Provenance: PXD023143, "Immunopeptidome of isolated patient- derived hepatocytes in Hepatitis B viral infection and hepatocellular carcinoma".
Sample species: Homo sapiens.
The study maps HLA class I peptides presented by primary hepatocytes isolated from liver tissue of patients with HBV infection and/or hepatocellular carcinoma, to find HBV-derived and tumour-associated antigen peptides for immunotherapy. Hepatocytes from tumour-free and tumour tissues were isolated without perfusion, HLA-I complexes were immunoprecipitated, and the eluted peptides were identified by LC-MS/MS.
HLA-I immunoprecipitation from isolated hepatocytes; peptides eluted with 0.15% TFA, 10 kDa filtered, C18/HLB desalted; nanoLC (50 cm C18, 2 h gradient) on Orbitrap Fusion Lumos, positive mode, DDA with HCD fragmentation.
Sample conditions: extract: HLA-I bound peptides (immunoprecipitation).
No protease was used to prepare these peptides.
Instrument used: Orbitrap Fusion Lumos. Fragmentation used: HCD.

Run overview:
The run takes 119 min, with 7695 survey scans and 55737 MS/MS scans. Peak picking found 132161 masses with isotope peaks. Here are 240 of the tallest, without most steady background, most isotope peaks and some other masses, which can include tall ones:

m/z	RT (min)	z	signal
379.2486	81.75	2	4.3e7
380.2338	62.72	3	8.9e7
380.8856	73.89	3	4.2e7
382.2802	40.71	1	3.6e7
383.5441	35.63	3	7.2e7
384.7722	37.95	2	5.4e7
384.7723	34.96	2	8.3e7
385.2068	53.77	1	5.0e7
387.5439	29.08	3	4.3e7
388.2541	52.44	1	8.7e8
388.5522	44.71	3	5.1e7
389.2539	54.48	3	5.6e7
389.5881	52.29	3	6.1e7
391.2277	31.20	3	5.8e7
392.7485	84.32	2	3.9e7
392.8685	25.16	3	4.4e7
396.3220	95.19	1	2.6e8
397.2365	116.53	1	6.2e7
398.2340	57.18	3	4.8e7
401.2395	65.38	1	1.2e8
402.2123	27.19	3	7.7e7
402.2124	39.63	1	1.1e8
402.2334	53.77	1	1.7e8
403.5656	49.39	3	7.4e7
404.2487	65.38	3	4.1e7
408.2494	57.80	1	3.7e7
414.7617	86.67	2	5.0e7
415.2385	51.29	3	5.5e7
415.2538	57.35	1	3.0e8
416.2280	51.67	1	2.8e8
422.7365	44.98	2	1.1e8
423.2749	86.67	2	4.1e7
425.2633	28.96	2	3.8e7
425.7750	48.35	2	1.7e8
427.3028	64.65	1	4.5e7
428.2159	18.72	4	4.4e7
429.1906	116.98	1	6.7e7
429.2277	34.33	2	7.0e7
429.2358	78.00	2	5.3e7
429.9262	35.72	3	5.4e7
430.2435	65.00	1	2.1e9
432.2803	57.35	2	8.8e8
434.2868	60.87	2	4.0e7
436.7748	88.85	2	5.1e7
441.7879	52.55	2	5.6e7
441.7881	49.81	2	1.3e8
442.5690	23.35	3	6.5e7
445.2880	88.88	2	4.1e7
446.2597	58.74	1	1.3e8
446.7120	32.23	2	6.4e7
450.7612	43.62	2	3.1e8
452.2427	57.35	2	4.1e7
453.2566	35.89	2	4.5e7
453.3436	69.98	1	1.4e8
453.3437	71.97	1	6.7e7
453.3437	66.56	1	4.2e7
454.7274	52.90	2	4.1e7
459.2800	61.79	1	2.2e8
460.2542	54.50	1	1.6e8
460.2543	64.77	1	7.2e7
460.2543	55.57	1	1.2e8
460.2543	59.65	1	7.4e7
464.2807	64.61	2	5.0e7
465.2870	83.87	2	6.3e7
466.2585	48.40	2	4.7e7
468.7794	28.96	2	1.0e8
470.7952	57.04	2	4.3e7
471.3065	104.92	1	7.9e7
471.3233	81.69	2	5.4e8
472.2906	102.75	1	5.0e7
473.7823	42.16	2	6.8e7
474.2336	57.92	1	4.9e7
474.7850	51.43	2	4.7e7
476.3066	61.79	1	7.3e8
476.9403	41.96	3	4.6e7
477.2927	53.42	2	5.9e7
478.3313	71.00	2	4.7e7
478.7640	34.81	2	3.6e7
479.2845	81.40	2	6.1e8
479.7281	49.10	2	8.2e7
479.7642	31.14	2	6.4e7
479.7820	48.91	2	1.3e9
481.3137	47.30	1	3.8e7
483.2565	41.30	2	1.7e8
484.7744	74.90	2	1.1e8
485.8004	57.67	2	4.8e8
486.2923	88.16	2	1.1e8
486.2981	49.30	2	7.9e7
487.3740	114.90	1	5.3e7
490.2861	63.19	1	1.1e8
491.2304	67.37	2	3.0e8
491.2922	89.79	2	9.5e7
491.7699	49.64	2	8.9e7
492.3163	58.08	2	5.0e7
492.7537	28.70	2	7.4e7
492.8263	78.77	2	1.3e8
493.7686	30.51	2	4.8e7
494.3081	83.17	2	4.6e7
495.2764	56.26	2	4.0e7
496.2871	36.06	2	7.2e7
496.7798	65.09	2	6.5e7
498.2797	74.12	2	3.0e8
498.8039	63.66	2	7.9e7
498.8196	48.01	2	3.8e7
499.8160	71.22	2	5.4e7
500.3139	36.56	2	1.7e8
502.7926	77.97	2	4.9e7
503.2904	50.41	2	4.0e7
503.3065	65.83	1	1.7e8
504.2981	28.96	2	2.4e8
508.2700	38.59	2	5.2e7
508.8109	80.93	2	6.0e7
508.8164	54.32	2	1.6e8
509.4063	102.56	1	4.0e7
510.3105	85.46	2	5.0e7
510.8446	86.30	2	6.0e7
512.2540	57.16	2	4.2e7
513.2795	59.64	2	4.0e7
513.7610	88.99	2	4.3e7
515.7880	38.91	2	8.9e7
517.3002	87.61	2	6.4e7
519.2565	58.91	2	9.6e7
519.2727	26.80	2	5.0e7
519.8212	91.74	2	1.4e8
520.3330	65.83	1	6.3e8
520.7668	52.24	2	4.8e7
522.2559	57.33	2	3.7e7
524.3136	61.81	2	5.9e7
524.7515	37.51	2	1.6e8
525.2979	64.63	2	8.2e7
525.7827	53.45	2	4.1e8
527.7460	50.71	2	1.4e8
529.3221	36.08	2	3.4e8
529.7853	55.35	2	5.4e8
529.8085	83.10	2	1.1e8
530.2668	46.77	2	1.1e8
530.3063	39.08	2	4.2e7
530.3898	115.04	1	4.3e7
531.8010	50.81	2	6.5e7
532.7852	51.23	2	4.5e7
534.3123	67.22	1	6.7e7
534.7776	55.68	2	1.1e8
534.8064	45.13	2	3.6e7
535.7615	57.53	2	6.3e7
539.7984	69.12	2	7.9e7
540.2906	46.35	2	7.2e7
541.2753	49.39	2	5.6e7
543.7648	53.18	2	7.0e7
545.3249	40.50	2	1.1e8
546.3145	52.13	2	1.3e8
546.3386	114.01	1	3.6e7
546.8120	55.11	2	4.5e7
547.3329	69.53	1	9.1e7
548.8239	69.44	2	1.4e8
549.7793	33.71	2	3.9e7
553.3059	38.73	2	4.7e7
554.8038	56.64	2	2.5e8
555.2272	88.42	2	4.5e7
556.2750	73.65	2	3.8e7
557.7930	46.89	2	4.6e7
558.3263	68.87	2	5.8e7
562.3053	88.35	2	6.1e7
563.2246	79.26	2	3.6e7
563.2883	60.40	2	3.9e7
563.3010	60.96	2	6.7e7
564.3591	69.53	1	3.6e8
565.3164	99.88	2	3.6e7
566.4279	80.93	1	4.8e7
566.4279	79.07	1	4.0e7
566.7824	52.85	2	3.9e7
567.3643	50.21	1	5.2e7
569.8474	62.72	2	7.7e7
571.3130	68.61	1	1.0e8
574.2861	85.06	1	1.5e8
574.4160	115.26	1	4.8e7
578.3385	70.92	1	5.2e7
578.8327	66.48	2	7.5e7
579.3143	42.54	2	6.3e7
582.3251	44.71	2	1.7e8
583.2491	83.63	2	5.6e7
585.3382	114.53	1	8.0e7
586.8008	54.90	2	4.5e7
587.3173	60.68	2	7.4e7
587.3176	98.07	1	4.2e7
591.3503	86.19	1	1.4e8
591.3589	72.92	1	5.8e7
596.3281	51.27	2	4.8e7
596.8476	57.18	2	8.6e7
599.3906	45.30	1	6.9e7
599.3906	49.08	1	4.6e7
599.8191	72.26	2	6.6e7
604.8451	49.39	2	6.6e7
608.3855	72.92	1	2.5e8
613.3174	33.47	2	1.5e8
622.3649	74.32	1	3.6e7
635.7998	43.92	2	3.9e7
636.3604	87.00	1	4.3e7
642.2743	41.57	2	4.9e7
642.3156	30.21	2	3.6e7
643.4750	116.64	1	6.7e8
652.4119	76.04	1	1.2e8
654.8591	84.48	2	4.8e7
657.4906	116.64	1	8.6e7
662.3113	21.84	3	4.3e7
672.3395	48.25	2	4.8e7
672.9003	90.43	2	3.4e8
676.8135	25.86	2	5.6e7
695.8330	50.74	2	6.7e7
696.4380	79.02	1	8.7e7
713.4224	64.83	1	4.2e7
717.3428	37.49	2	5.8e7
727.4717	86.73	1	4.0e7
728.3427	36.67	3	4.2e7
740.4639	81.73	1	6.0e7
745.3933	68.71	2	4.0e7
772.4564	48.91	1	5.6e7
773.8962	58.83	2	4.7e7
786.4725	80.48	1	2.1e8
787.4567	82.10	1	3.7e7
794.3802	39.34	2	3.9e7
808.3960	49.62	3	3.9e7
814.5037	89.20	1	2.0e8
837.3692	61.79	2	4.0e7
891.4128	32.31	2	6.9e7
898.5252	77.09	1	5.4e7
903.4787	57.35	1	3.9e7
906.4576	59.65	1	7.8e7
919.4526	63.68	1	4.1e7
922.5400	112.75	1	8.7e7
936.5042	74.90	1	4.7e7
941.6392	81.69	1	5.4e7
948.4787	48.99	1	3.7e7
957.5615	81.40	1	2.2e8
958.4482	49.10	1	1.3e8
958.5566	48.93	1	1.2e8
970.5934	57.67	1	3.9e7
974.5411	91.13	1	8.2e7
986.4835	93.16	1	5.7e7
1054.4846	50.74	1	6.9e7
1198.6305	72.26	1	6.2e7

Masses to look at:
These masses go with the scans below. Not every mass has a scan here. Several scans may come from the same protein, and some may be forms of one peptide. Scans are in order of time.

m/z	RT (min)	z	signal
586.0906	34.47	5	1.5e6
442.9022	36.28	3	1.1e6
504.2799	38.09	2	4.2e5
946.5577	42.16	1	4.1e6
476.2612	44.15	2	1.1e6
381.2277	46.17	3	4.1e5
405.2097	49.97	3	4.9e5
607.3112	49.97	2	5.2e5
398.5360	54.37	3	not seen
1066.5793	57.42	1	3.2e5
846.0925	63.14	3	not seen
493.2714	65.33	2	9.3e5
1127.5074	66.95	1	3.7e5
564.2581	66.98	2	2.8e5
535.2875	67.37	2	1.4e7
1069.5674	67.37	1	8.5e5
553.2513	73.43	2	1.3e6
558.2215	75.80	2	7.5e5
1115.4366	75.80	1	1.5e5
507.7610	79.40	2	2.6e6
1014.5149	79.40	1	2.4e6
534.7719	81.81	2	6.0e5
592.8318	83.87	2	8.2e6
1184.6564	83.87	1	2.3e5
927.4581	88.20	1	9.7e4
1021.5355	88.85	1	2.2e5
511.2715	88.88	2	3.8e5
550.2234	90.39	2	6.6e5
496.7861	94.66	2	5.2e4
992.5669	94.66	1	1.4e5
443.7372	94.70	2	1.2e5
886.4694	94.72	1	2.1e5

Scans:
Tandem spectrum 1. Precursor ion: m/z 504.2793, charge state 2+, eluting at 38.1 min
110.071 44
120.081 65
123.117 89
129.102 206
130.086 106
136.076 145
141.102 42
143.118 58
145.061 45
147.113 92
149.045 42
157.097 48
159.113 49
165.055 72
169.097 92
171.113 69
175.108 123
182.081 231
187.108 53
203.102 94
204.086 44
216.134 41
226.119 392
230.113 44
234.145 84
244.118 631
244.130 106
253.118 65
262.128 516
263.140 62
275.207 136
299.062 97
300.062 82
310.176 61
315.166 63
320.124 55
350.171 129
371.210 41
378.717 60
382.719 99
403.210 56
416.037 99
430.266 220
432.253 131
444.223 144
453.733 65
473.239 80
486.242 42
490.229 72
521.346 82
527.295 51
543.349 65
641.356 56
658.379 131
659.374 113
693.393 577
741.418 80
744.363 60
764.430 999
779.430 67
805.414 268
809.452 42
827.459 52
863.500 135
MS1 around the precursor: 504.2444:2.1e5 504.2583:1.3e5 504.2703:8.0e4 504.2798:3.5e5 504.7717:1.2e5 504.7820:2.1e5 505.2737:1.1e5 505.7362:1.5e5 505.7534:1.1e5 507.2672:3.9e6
Labelled peaks:
mz,ion
764.430,y7
693.393,y6
226.119,b3-H2O
129.102,y1-H2O
275.207,y2
863.500,y8
432.253,y8++
244.130,b3
130.086,y1-NH3
382.719,y7++
147.113,y1
521.346,y4
120.081,F immonium
315.166,b4
310.176,y5-NH3++
320.124,int GDF
145.061,b2
216.134,a3
Putative peptide: GSVAGDFVKK
Chance of being right: 99%
Protein: Serine/threonine-protein kinase WNK2 (WNK2, Q9Y3S1)
Likely interfering peptide: TQKTVTPAY (2+, m/z 504.77): y1 182.081, b2 230.113, y2 253.118, y3 350.171, b6 659.374, y7 779.430, b8 827.459

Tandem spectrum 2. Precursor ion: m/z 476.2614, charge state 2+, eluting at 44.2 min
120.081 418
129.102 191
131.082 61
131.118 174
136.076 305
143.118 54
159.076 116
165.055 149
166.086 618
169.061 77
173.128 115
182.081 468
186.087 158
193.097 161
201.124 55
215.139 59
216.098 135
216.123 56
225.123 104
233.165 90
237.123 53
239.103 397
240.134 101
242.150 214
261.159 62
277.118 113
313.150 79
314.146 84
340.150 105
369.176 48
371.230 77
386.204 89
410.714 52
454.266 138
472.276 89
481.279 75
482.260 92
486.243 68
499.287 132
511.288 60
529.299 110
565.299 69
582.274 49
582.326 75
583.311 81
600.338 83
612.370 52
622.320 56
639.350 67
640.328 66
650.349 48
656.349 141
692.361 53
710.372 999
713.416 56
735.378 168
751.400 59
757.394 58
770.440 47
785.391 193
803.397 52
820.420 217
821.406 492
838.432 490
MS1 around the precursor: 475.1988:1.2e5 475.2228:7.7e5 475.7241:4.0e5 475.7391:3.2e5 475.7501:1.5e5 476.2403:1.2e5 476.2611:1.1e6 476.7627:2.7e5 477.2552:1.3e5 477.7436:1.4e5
Labelled peaks:
mz,ion
710.372,y6
821.406,y7-NH3
838.432,y7
182.081,y1
239.103,y2
136.076,Y immonium
820.420,y7-H2O
242.150,b2
499.287,b4
159.076,int TG
340.150,y3
225.123,b2-NH3
482.260,b4-NH3
472.276,int KELT
386.204,int QKE
371.230,int KEL
481.279,b4-H2O
131.082,int TG-CO
215.139,int LT
713.416,b6
692.361,y6-H2O
410.714,y7-H2O++
612.370,b5
582.274,y5
770.440,b7
Putative peptide: IQKELTGY
Chance of being right: 98%
Protein: 2',5'-phosphodiesterase 12 (PDE12, Q6L8Q7)
Likely interfering peptide: SQNRVAEF (2+, m/z 475.74): y1 166.086, b2 216.098, b4 486.243, b6 656.349, y6 735.378, b7 785.391

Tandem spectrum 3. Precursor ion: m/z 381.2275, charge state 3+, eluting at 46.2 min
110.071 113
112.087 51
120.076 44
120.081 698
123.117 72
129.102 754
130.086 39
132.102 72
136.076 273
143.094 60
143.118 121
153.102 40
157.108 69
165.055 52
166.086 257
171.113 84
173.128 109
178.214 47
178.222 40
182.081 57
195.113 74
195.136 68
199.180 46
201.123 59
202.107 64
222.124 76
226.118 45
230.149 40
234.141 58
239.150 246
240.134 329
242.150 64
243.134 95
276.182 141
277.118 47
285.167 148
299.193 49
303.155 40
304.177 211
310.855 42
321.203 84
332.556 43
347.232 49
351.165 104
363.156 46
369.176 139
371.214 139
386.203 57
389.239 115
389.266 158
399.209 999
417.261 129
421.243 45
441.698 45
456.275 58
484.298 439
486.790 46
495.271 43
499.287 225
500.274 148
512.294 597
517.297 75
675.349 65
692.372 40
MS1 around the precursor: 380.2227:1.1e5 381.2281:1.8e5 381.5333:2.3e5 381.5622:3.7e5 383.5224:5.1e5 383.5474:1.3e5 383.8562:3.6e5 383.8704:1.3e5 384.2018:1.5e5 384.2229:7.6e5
Labelled peaks:
mz,ion
399.209,b3
512.294,b4
484.298,a4
499.287,y4-H2O
285.167,b2
500.274,y4-NH3
371.214,a3
389.239,y3
243.134,y2-H2O
517.297,y4
132.102,y1
386.203,int QKE
112.087,R-NH3 immonium
495.271,b4-NH3
Putative peptide: RQNLIQKEL
Chance of being right: 99%
Protein: 2',5'-phosphodiesterase 12 (PDE12, Q6L8Q7)

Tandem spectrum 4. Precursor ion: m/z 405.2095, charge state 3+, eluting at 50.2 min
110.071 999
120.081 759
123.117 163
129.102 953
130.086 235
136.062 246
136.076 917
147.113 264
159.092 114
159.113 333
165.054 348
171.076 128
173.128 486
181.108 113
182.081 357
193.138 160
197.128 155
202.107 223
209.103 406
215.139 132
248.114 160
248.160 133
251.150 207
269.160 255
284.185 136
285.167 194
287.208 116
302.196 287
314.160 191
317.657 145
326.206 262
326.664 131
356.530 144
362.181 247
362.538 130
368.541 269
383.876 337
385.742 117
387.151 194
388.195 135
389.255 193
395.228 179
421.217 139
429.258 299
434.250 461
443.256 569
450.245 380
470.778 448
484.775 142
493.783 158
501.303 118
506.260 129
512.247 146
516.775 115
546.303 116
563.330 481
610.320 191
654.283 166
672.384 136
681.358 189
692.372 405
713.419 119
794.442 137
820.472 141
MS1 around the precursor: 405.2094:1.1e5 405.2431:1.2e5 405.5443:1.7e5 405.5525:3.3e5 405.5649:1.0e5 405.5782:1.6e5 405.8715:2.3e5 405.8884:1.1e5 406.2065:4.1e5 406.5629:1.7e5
Labelled peaks:
mz,ion
136.076,Y immonium
120.081,F immonium
443.256,b7++
434.250,b7-H2O++
182.081,y1
383.876,parent-CH4SO+++
326.206,b5++
285.167,b2
516.775,b8++
Putative peptide: RQLPRFSM(+15.99)Y
Chance of being right: 99%
Protein: BBSome complex member BBS2 (BBS2, Q9BXC9)

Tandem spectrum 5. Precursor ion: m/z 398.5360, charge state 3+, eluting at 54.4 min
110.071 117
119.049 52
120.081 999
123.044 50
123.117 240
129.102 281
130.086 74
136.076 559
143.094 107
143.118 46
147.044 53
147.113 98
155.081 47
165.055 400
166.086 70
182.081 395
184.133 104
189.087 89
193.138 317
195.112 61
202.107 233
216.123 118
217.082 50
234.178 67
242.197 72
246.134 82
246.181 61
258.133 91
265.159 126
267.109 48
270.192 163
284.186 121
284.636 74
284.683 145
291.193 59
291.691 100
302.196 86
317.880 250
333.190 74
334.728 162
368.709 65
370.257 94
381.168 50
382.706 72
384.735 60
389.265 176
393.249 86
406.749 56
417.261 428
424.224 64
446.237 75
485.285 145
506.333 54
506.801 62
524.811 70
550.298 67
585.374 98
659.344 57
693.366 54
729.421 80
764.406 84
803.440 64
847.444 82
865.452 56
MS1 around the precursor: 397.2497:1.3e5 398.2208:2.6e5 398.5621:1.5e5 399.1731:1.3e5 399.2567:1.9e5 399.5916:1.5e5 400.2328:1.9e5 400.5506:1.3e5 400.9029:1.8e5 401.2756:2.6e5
Labelled peaks:
mz,ion
120.081,b2-H2O++
136.076,Y immonium
182.081,y1
110.071,H immonium
764.406,b7
847.444,b8-H2O
382.706,b7++
424.224,b8-H2O++
865.452,b8
693.366,b6
Putative peptide: KQHEGLATFY
Chance of being right: 90%
Protein: 2',5'-phosphodiesterase 12 (PDE12, Q6L8Q7)

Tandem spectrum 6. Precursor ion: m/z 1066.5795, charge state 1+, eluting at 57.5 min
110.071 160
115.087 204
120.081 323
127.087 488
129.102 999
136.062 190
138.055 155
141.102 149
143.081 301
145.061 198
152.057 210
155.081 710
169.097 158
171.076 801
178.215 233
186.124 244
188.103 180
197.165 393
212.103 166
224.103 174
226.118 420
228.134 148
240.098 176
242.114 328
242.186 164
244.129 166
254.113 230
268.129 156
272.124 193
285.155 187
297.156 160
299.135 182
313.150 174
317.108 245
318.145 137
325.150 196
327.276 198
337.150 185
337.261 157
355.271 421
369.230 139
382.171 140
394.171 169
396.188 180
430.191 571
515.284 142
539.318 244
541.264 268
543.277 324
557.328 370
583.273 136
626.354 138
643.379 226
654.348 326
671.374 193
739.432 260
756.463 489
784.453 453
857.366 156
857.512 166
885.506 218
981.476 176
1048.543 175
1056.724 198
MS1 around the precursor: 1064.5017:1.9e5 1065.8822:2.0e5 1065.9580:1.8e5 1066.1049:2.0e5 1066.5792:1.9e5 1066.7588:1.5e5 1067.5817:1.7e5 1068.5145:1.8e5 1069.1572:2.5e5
Labelled peaks:
mz,ion
756.463,a7
784.453,b7
355.271,b3
557.328,b5
654.348,b6-NH3
539.318,b5-H2O
643.379,a6
885.506,b8
327.276,a3
671.374,b6
857.512,a8
242.186,b2
Putative peptide: KIISDNLTY
Chance of being right: 99%
Protein: Nucleolar protein 58 (NOP58, Q9Y2X3)

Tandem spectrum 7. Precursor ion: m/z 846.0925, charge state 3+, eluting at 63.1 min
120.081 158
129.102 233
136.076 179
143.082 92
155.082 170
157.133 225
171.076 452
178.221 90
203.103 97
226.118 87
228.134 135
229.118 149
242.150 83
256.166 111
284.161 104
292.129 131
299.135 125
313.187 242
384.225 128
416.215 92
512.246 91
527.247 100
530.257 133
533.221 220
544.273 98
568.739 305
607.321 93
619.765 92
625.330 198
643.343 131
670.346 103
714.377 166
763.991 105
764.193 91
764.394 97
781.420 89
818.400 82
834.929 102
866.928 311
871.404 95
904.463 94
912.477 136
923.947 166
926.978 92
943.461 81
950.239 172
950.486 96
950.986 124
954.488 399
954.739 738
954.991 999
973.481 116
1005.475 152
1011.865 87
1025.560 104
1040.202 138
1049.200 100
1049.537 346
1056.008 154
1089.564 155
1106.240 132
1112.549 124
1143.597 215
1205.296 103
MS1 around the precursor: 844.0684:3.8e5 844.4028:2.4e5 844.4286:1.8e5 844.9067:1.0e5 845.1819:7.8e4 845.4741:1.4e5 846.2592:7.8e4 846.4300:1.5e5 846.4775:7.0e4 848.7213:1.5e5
Labelled peaks: no assignments
Putative peptide: not identified

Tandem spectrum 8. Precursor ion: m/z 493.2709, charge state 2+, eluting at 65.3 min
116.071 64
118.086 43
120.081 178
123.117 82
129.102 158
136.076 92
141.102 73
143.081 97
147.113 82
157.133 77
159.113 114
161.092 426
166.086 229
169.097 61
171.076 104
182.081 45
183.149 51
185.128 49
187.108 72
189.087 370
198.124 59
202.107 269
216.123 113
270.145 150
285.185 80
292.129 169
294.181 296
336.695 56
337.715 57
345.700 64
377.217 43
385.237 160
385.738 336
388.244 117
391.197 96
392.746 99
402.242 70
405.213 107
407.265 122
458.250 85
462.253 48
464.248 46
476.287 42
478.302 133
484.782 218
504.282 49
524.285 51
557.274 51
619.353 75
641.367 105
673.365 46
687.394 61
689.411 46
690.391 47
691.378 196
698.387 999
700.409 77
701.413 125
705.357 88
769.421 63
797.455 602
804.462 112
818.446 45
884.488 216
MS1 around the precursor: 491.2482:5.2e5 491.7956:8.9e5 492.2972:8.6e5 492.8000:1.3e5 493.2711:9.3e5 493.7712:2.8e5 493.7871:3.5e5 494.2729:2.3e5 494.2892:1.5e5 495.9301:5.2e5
Labelled peaks:
mz,ion
698.387,y6
797.455,y7
161.092,a2
189.087,b2
294.181,y2
884.488,y8
120.081,F immonium
292.129,int GYA
129.102,y1-H2O
270.145,b3-H2O
478.302,y4
407.265,y3
159.113,int SV-CO
405.213,int GYAI
641.367,y5
171.076,b2-H2O
391.197,int VGYA
136.076,Y immonium
147.113,y1
157.133,int AI-CO
187.108,int SV
169.097,int SV-H2O
185.128,int AI
Putative peptide: TSVGYAIFK
Chance of being right: 99%
Protein: Nucleolar protein 58 (NOP58, Q9Y2X3)

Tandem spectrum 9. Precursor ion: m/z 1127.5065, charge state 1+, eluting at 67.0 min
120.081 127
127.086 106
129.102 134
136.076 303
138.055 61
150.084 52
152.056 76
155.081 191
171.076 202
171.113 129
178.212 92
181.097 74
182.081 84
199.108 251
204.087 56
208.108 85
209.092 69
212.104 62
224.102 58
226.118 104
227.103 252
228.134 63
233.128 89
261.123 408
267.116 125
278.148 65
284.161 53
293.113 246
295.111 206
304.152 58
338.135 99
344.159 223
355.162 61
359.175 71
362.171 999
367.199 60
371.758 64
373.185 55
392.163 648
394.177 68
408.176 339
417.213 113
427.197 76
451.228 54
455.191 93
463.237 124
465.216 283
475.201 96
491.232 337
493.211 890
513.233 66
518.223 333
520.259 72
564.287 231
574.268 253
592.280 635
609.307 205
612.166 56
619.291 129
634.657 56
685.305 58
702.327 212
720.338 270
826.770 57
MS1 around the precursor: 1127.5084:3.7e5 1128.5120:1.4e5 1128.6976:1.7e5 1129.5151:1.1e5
Labelled peaks:
mz,ion
362.171,b3
493.211,b4
392.163,int PYM
592.280,b5
261.123,int PY
408.176,y3
491.232,int PYMV
518.223,y4-H2O
136.076,Y immonium
465.216,a4
720.338,b6
574.268,b5-H2O
227.103,int PE
199.108,b2
293.113,y2-H2O
564.287,a5
702.327,b6-H2O
295.111,int YM
171.113,a2
619.291,int PYMVQ
267.116,int YM-CO
226.118,int QP
475.201,b4-H2O
233.128,int PY-CO
182.081,y1
359.175,int MVQ
209.092,int PE-H2O
394.177,int YMV
228.134,int VQ
355.162,int QPE
Putative peptide: TPYMVQPEY
Chance of being right: 99%
Protein: LIM domain-binding protein 2 (LDB2, O43679)

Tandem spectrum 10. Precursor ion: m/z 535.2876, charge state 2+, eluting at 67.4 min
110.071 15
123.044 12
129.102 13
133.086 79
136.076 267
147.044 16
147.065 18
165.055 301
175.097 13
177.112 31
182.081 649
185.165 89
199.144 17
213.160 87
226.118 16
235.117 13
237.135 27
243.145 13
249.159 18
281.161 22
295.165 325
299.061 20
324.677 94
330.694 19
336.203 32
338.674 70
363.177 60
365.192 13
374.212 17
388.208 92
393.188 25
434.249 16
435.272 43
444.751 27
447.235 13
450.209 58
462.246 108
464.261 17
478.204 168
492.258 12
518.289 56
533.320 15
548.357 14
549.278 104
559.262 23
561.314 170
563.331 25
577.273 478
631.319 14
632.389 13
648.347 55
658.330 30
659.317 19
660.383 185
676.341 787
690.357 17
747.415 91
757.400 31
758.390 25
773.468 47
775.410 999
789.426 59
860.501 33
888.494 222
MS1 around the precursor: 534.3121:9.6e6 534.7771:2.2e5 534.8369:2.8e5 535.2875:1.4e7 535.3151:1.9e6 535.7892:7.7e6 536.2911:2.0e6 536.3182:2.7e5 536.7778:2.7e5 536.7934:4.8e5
Labelled peaks:
mz,ion
775.410,b7
676.341,b6
182.081,y1
577.273,b5
295.165,y2
136.076,Y immonium
888.494,b8
660.383,int PQHVVV
561.314,int PQHVV
478.204,b4
462.246,int PQHV
549.278,a5
388.208,b7++
747.415,a7
185.165,int VL-CO
213.160,int VL
338.674,b6++
363.177,int PQH
450.209,a4
648.347,a6
435.272,int HVVV
860.501,a8
336.203,int HVV
757.400,b7-H2O
658.330,b6-H2O
237.135,int HV
444.751,b8++
758.390,b7-NH3
559.262,b5-H2O
659.317,b6-NH3
464.261,int QHVV
199.144,int VV
226.118,int PQ
110.071,H immonium
365.192,int QHV
Putative peptide: DPQHVVVLY
Chance of being right: 99%
Protein: Tensin-2 (TNS2, Q63HR2)

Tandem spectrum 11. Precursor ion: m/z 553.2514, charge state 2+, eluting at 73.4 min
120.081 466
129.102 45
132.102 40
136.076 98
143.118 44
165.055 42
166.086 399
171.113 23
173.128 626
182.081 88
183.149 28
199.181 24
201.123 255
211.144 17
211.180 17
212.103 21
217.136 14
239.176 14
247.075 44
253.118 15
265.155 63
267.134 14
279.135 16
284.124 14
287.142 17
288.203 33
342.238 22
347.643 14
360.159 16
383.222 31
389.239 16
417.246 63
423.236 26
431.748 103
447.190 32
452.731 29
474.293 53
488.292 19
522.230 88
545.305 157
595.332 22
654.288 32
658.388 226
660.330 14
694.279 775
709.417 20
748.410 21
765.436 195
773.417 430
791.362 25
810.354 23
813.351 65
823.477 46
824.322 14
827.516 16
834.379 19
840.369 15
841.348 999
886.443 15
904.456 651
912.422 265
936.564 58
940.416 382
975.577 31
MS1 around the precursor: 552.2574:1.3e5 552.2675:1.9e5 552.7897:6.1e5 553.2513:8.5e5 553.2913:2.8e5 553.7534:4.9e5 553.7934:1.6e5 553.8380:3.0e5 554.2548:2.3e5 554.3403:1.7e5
Labelled peaks:
mz,ion
841.348,b7
694.279,b6
120.081,F immonium
166.086,y1
940.416,b8
912.422,a8
136.076,Y immonium
522.230,b4
813.351,a7
265.155,y2
347.643,b6++
824.322,b7-NH3
Putative peptide: RSYDGDFVF
Chance of being right: 98%
Protein: Protein O-mannosyl-transferase TMTC4 (TMTC4, Q5T4D3)

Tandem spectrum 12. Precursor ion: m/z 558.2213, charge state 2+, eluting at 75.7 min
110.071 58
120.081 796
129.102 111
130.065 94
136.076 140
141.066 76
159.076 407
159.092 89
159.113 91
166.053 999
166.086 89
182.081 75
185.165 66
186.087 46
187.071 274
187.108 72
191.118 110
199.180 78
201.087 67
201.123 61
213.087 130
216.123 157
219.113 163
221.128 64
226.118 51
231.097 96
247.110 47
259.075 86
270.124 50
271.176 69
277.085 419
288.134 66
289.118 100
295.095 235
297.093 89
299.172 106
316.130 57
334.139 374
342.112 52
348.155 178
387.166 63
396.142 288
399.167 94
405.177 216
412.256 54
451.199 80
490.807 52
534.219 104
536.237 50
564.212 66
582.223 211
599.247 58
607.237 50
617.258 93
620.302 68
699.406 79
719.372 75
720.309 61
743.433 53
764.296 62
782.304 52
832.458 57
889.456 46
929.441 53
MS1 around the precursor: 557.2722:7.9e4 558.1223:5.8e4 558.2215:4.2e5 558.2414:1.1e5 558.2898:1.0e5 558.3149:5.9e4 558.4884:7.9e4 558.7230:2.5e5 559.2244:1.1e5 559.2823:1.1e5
Labelled peaks:
mz,ion
166.053,y1
120.081,F immonium
277.085,y2-H2O
159.076,a2
334.139,b3
396.142,y3
187.071,b2
295.095,y2
405.177,b4
582.223,y4
348.155,int FAE
219.113,int AF
191.118,int AF-CO
534.219,b5
231.097,y2-CH4SO
159.092,W immonium
201.087,int AE
288.134,int WT
564.212,y4-H2O
387.166,b4-H2O
764.296,y6-H2O
316.130,b3-H2O
782.304,y6
270.124,int WT-H2O
Putative peptide: DAFAEWTEM(+15.99)
Chance of being right: 99%
Protein: Protein wntless homolog (WLS, Q5T9L3)

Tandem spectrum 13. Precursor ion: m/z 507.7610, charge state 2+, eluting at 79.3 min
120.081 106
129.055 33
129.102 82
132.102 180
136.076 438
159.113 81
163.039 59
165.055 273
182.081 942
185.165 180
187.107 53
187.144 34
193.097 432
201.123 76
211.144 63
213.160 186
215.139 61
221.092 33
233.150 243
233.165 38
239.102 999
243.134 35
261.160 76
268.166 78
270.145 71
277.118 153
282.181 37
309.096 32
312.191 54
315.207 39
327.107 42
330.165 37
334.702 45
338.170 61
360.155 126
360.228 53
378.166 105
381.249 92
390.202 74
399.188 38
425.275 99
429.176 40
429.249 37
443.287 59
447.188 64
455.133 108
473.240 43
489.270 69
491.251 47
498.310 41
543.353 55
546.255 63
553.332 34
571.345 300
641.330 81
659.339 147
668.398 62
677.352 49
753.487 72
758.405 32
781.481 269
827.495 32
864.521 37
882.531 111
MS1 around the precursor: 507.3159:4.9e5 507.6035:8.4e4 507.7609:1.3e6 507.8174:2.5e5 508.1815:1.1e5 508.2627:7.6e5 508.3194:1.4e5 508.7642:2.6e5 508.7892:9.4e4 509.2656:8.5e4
Labelled peaks:
mz,ion
239.102,y2
182.081,y1
136.076,Y immonium
213.160,b2
185.165,a2
277.118,int FE
659.339,b6-H2O
360.155,int FET-H2O
120.081,F immonium
378.166,int FET
159.113,int SV-CO
261.160,int LF
390.202,int LFE
489.270,b4
338.170,y3
187.107,int SV
360.228,b3
677.352,b6
491.251,int LFET
233.165,int LF-CO
221.092,y2-H2O
758.405,b7-H2O
Putative peptide: VLFETSVGY
Chance of being right: 99%
Protein: Nucleolar protein 58 (NOP58, Q9Y2X3)
Likely interfering peptide: KLSEIPLTL (2+, m/z 507.32): y1 132.102, y2 233.150, y4 443.287, b5 571.345, b6 668.398, b7 781.481, b8 882.531

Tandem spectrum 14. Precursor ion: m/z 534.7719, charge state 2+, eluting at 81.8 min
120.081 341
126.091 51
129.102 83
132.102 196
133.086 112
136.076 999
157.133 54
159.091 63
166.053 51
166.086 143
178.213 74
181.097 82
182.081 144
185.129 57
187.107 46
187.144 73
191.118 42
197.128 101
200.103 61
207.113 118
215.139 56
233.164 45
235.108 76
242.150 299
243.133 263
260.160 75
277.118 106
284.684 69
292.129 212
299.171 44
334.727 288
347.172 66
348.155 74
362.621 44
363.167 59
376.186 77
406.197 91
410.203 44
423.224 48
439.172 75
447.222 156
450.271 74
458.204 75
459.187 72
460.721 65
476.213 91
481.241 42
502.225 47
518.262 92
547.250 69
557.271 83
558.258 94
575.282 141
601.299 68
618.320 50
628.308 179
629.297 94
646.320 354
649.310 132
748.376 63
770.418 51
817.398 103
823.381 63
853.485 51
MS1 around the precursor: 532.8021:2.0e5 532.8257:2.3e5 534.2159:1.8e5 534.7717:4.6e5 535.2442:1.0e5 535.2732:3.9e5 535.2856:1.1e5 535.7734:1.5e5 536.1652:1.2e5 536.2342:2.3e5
Labelled peaks:
mz,ion
136.076,Y immonium
646.320,b6
120.081,F immonium
242.150,y2-H2O
243.133,y2-NH3
292.129,int YQ
132.102,y1
628.308,b6-H2O
447.222,int AFEV
575.282,b5
207.113,int AY-CO
277.118,int FE
558.258,b5-NH3
629.297,b6-NH3
476.213,b4
406.197,y3-NH3
557.271,b5-H2O
376.186,int FEV
235.108,int AY
458.204,b4-H2O
260.160,y2
348.155,int AFE
459.187,b4-NH3
347.172,b3
200.103,b2
363.167,int AYQ
618.320,a6
423.224,y3
Putative peptide: QAFEVAYQL
Chance of being right: 99%
Protein: Ankyrin repeat and SAM domain-containing protein 1A (ANKS1A, Q92625) (or a close relative)

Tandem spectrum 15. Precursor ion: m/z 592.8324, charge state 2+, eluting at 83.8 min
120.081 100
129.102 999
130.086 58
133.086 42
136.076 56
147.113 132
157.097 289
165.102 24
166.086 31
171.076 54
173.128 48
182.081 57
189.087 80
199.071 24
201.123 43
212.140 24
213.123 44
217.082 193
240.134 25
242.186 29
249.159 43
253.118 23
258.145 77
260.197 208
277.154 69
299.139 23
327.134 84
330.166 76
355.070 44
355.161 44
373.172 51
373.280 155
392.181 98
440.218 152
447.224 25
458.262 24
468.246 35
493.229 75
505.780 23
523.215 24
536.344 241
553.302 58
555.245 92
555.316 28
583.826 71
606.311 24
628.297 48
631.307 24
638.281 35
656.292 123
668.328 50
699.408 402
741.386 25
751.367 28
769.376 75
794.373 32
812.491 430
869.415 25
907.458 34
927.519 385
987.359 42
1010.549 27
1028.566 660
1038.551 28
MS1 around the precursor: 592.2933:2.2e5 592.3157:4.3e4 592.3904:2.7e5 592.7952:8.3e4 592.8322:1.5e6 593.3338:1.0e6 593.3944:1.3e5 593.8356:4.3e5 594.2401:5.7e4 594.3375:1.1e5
Labelled peaks:
mz,ion
129.102,a2
1028.566,y8
812.491,y6
699.408,y5
927.519,y7
157.097,b2
536.344,y4
260.197,y2
217.082,int TD
373.280,y3
440.218,int LYY
147.113,y1
392.181,int DLY
555.245,int DLYY
327.134,int YY
189.087,int TD-CO
258.145,b3
330.166,int TDL
493.229,int TDLY
583.826,parent-H2O++
277.154,int LY
130.086,y1-NH3
553.302,int LYYI
136.076,Y immonium
373.172,b4
173.128,int VT-CO
355.161,b4-H2O
249.159,int LY-CO
201.123,int VT
468.246,b5-H2O
907.458,b8-H2O
794.373,b7-H2O
242.186,y2-H2O
1038.551,b9
555.316,y9-H2O++
1010.549,y8-H2O
240.134,b3-H2O
199.071,int TD-H2O
631.307,b6-H2O
299.139,int YY-CO
505.780,y8-H2O++
Putative peptide: GVTDLYYILK
Chance of being right: 99%
Protein: LIM domain-binding protein 2 (LDB2, O43679)

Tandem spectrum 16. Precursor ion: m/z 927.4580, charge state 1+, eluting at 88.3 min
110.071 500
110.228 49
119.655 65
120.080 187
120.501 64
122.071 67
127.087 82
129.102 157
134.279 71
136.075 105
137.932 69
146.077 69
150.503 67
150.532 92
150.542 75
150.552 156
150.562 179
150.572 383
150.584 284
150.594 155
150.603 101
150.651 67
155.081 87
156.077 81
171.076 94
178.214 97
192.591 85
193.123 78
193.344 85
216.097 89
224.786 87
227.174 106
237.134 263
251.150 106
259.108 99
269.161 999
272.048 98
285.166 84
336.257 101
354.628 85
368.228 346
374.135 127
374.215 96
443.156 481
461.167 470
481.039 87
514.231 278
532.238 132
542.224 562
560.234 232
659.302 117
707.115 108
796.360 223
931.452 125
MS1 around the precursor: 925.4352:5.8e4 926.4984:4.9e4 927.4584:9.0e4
Labelled peaks:
mz,ion
269.161,y2
542.224,b5-H2O
110.071,H immonium
443.156,b4-H2O
461.167,b4
368.228,y3
237.134,int VH
560.234,b5
796.360,b7
120.080,F immonium
532.238,a5
374.135,b3
659.302,b6
251.150,y2-H2O
259.108,b2
Putative peptide: (-17.03)-QFDSVVHL
Chance of being right: 99%
Protein: Suppressor of cytokine signaling 2 (SOCS2, O14508)

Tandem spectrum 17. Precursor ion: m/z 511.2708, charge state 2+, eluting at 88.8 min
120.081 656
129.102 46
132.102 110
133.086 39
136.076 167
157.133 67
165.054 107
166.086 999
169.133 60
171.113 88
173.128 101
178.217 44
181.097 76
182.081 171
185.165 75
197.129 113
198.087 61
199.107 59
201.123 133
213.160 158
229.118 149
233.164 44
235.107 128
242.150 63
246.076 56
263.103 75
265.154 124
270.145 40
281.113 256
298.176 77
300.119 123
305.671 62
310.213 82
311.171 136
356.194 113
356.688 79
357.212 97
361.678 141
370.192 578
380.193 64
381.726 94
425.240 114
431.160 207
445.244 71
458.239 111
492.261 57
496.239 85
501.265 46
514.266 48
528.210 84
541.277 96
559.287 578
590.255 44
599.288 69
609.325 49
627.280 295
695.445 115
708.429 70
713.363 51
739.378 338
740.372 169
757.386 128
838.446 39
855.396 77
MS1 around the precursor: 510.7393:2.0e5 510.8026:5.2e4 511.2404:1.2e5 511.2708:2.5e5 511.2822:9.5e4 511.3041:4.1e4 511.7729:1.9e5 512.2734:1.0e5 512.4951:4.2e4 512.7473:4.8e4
Labelled peaks:
mz,ion
166.086,y1
120.081,F immonium
559.287,b5
739.378,b7-H2O
757.386,b7
265.154,y2
458.239,int PVFN
541.277,b5-H2O
171.113,a2
298.176,b3
181.097,b2-H2O
445.244,b4
199.107,b2
838.446,b8-H2O
Putative peptide: TPVFNPTVF
Chance of being right: 95%
Protein: Muscleblind-like protein 3 (MBNL3, Q9NUK0)

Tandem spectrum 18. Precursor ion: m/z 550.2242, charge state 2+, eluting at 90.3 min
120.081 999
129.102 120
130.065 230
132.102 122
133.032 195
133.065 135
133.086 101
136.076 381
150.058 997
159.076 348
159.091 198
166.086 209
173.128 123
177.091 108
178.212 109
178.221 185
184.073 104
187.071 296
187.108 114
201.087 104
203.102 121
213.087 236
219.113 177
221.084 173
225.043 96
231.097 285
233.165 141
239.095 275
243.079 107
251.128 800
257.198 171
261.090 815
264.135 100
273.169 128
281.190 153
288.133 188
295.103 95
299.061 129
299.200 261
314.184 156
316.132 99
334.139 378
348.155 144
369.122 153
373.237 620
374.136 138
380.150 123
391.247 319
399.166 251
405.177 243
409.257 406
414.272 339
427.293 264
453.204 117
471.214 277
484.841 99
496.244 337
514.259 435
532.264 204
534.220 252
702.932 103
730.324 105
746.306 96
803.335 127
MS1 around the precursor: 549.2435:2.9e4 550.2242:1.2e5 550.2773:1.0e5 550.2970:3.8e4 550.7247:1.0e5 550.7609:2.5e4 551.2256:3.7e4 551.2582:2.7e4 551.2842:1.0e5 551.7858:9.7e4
Against scan 12, the neutral mass is about 15.99 Da lighter. Shared peaks include scan 12's b2, b3, b4 and b5. Moved by the same mass: scan 12's y1 to 150.058, y3 to 380.150.
Labelled peaks:
mz,ion
120.081,F immonium
150.058,y1
261.090,y2-H2O
334.139,b3
159.076,a2
187.071,b2
534.220,b5
405.177,b4
159.091,W immonium
348.155,int FAE
803.335,b7-H2O
380.150,y3
316.132,b3-H2O
Putative peptide: DAFAEWTEM
Chance of being right: 99%
Protein: Protein wntless homolog (WLS, Q5T9L3)

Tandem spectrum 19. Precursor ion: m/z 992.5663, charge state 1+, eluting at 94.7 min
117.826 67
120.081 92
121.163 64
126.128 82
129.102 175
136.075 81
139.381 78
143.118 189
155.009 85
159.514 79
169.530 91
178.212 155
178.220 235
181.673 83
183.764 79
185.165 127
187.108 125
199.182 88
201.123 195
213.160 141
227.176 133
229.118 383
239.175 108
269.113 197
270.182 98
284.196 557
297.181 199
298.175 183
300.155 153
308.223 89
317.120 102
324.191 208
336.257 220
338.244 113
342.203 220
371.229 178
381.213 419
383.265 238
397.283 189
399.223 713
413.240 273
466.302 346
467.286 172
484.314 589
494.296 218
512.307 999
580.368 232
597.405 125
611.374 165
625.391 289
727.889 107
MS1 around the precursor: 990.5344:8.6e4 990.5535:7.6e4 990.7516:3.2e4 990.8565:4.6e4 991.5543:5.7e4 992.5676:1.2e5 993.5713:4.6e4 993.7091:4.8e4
Labelled peaks:
mz,ion
512.307,b5
399.223,b4
484.314,a5
284.196,int LGI
381.213,b4-H2O
229.118,b2
625.391,b6
383.265,int VLGI
342.203,b3
494.296,b5-H2O
269.113,y2
201.123,a2
397.283,int LGIL
371.229,a4
270.182,int VLG
136.075,Y immonium
Putative peptide: EVLGILVSY
Chance of being right: 99%
Protein: Beta-arrestin-2 (ARRB2, P32121)

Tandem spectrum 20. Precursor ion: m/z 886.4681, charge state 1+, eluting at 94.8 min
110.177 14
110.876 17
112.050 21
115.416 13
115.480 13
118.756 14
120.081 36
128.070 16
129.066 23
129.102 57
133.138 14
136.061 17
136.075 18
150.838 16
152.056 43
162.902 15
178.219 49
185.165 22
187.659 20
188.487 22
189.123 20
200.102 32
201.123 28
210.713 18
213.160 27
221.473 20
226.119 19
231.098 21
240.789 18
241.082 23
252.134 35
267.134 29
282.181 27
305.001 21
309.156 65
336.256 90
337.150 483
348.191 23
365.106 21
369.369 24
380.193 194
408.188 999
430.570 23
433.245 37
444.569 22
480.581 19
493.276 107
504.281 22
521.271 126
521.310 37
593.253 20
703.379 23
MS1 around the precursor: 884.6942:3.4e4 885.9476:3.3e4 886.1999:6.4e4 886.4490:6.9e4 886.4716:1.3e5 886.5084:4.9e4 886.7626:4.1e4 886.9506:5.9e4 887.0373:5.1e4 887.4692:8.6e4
Labelled peaks:
mz,ion
408.188,b5
337.150,b4
380.193,a5
521.271,b6
493.276,a6
309.156,a4
120.081,F immonium
252.134,a3
200.102,int AGA
267.134,y2
201.123,int VT
213.160,int IV
348.191,y3-H2O
703.379,b8-H2O
129.066,int AG
185.165,int IV-CO
226.119,int PAG
Putative peptide: (-17.03)-QPAGAIVTF
Chance of being right: 95%
Protein: Tensin-2 (TNS2, Q63HR2)

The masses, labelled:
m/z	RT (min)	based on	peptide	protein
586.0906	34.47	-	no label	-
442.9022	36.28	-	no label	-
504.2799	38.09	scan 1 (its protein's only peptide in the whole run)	GSVAGDFVKK	WNK2 (rests on one peptide)
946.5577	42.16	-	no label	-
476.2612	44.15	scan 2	IQKELTGY	PDE12
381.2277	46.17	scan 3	RQNLIQKEL	PDE12
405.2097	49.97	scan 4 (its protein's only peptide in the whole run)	RQLPRFSM(+15.99)Y	BBS2 (rests on one peptide)
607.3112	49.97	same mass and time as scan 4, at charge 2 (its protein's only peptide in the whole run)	RQLPRFSM(+15.99)Y	BBS2 (rests on one peptide)
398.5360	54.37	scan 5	KQHEGLATFY	PDE12
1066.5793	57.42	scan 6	KIISDNLTY	NOP58
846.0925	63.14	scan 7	no label	-
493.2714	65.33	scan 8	TSVGYAIFK	NOP58
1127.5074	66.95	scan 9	TPYMVQPEY	LDB2
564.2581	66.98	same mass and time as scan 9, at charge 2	TPYMVQPEY	LDB2
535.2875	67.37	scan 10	DPQHVVVLY	TNS2
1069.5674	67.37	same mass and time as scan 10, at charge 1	DPQHVVVLY	TNS2
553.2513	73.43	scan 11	RSYDGDFVF	TMTC4
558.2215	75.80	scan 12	DAFAEWTEM(+15.99)	WLS
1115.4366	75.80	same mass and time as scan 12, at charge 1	DAFAEWTEM(+15.99)	WLS
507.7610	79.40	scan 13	VLFETSVGY	NOP58
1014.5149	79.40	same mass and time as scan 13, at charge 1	VLFETSVGY	NOP58
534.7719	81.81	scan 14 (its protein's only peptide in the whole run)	QAFEVAYQL	ANKS1A (or a close relative) (rests on one peptide)
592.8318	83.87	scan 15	GVTDLYYILK	LDB2
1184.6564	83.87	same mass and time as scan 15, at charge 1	GVTDLYYILK	LDB2
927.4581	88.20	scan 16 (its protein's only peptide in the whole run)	(-17.03)-QFDSVVHL	SOCS2 (rests on one peptide)
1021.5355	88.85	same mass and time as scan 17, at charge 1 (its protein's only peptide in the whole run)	TPVFNPTVF	MBNL3 (rests on one peptide)
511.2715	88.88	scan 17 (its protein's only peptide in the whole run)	TPVFNPTVF	MBNL3 (rests on one peptide)
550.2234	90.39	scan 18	DAFAEWTEM	WLS
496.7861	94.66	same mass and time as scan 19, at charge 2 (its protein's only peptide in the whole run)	EVLGILVSY	ARRB2 (rests on one peptide)
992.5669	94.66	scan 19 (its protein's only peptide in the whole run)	EVLGILVSY	ARRB2 (rests on one peptide)
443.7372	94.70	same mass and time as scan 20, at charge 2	(-17.03)-QPAGAIVTF	TNS2
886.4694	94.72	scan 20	(-17.03)-QPAGAIVTF	TNS2

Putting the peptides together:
- Scans 2, 3 and 5: 3 peptides of 2',5'-phosphodiesterase 12 (PDE12, Q6L8Q7). These scans cover residues 331-342 and 377-386 of its 609 residues.
- Scans 6, 8 and 13: 3 peptides of Nucleolar protein 58 (NOP58, Q9Y2X3). These scans cover residues 3-15 and 196-204 of its 529 residues.
- Scans 9 and 15: 2 peptides of LIM domain-binding protein 2 (LDB2, O43679). These scans cover residues 22-30 and 96-105 of its 373 residues.
- Scans 10 and 20: 2 peptides of Tensin-2 (TNS2, Q63HR2). These scans cover residues 222-230 and 1391-1399 of its 1409 residues.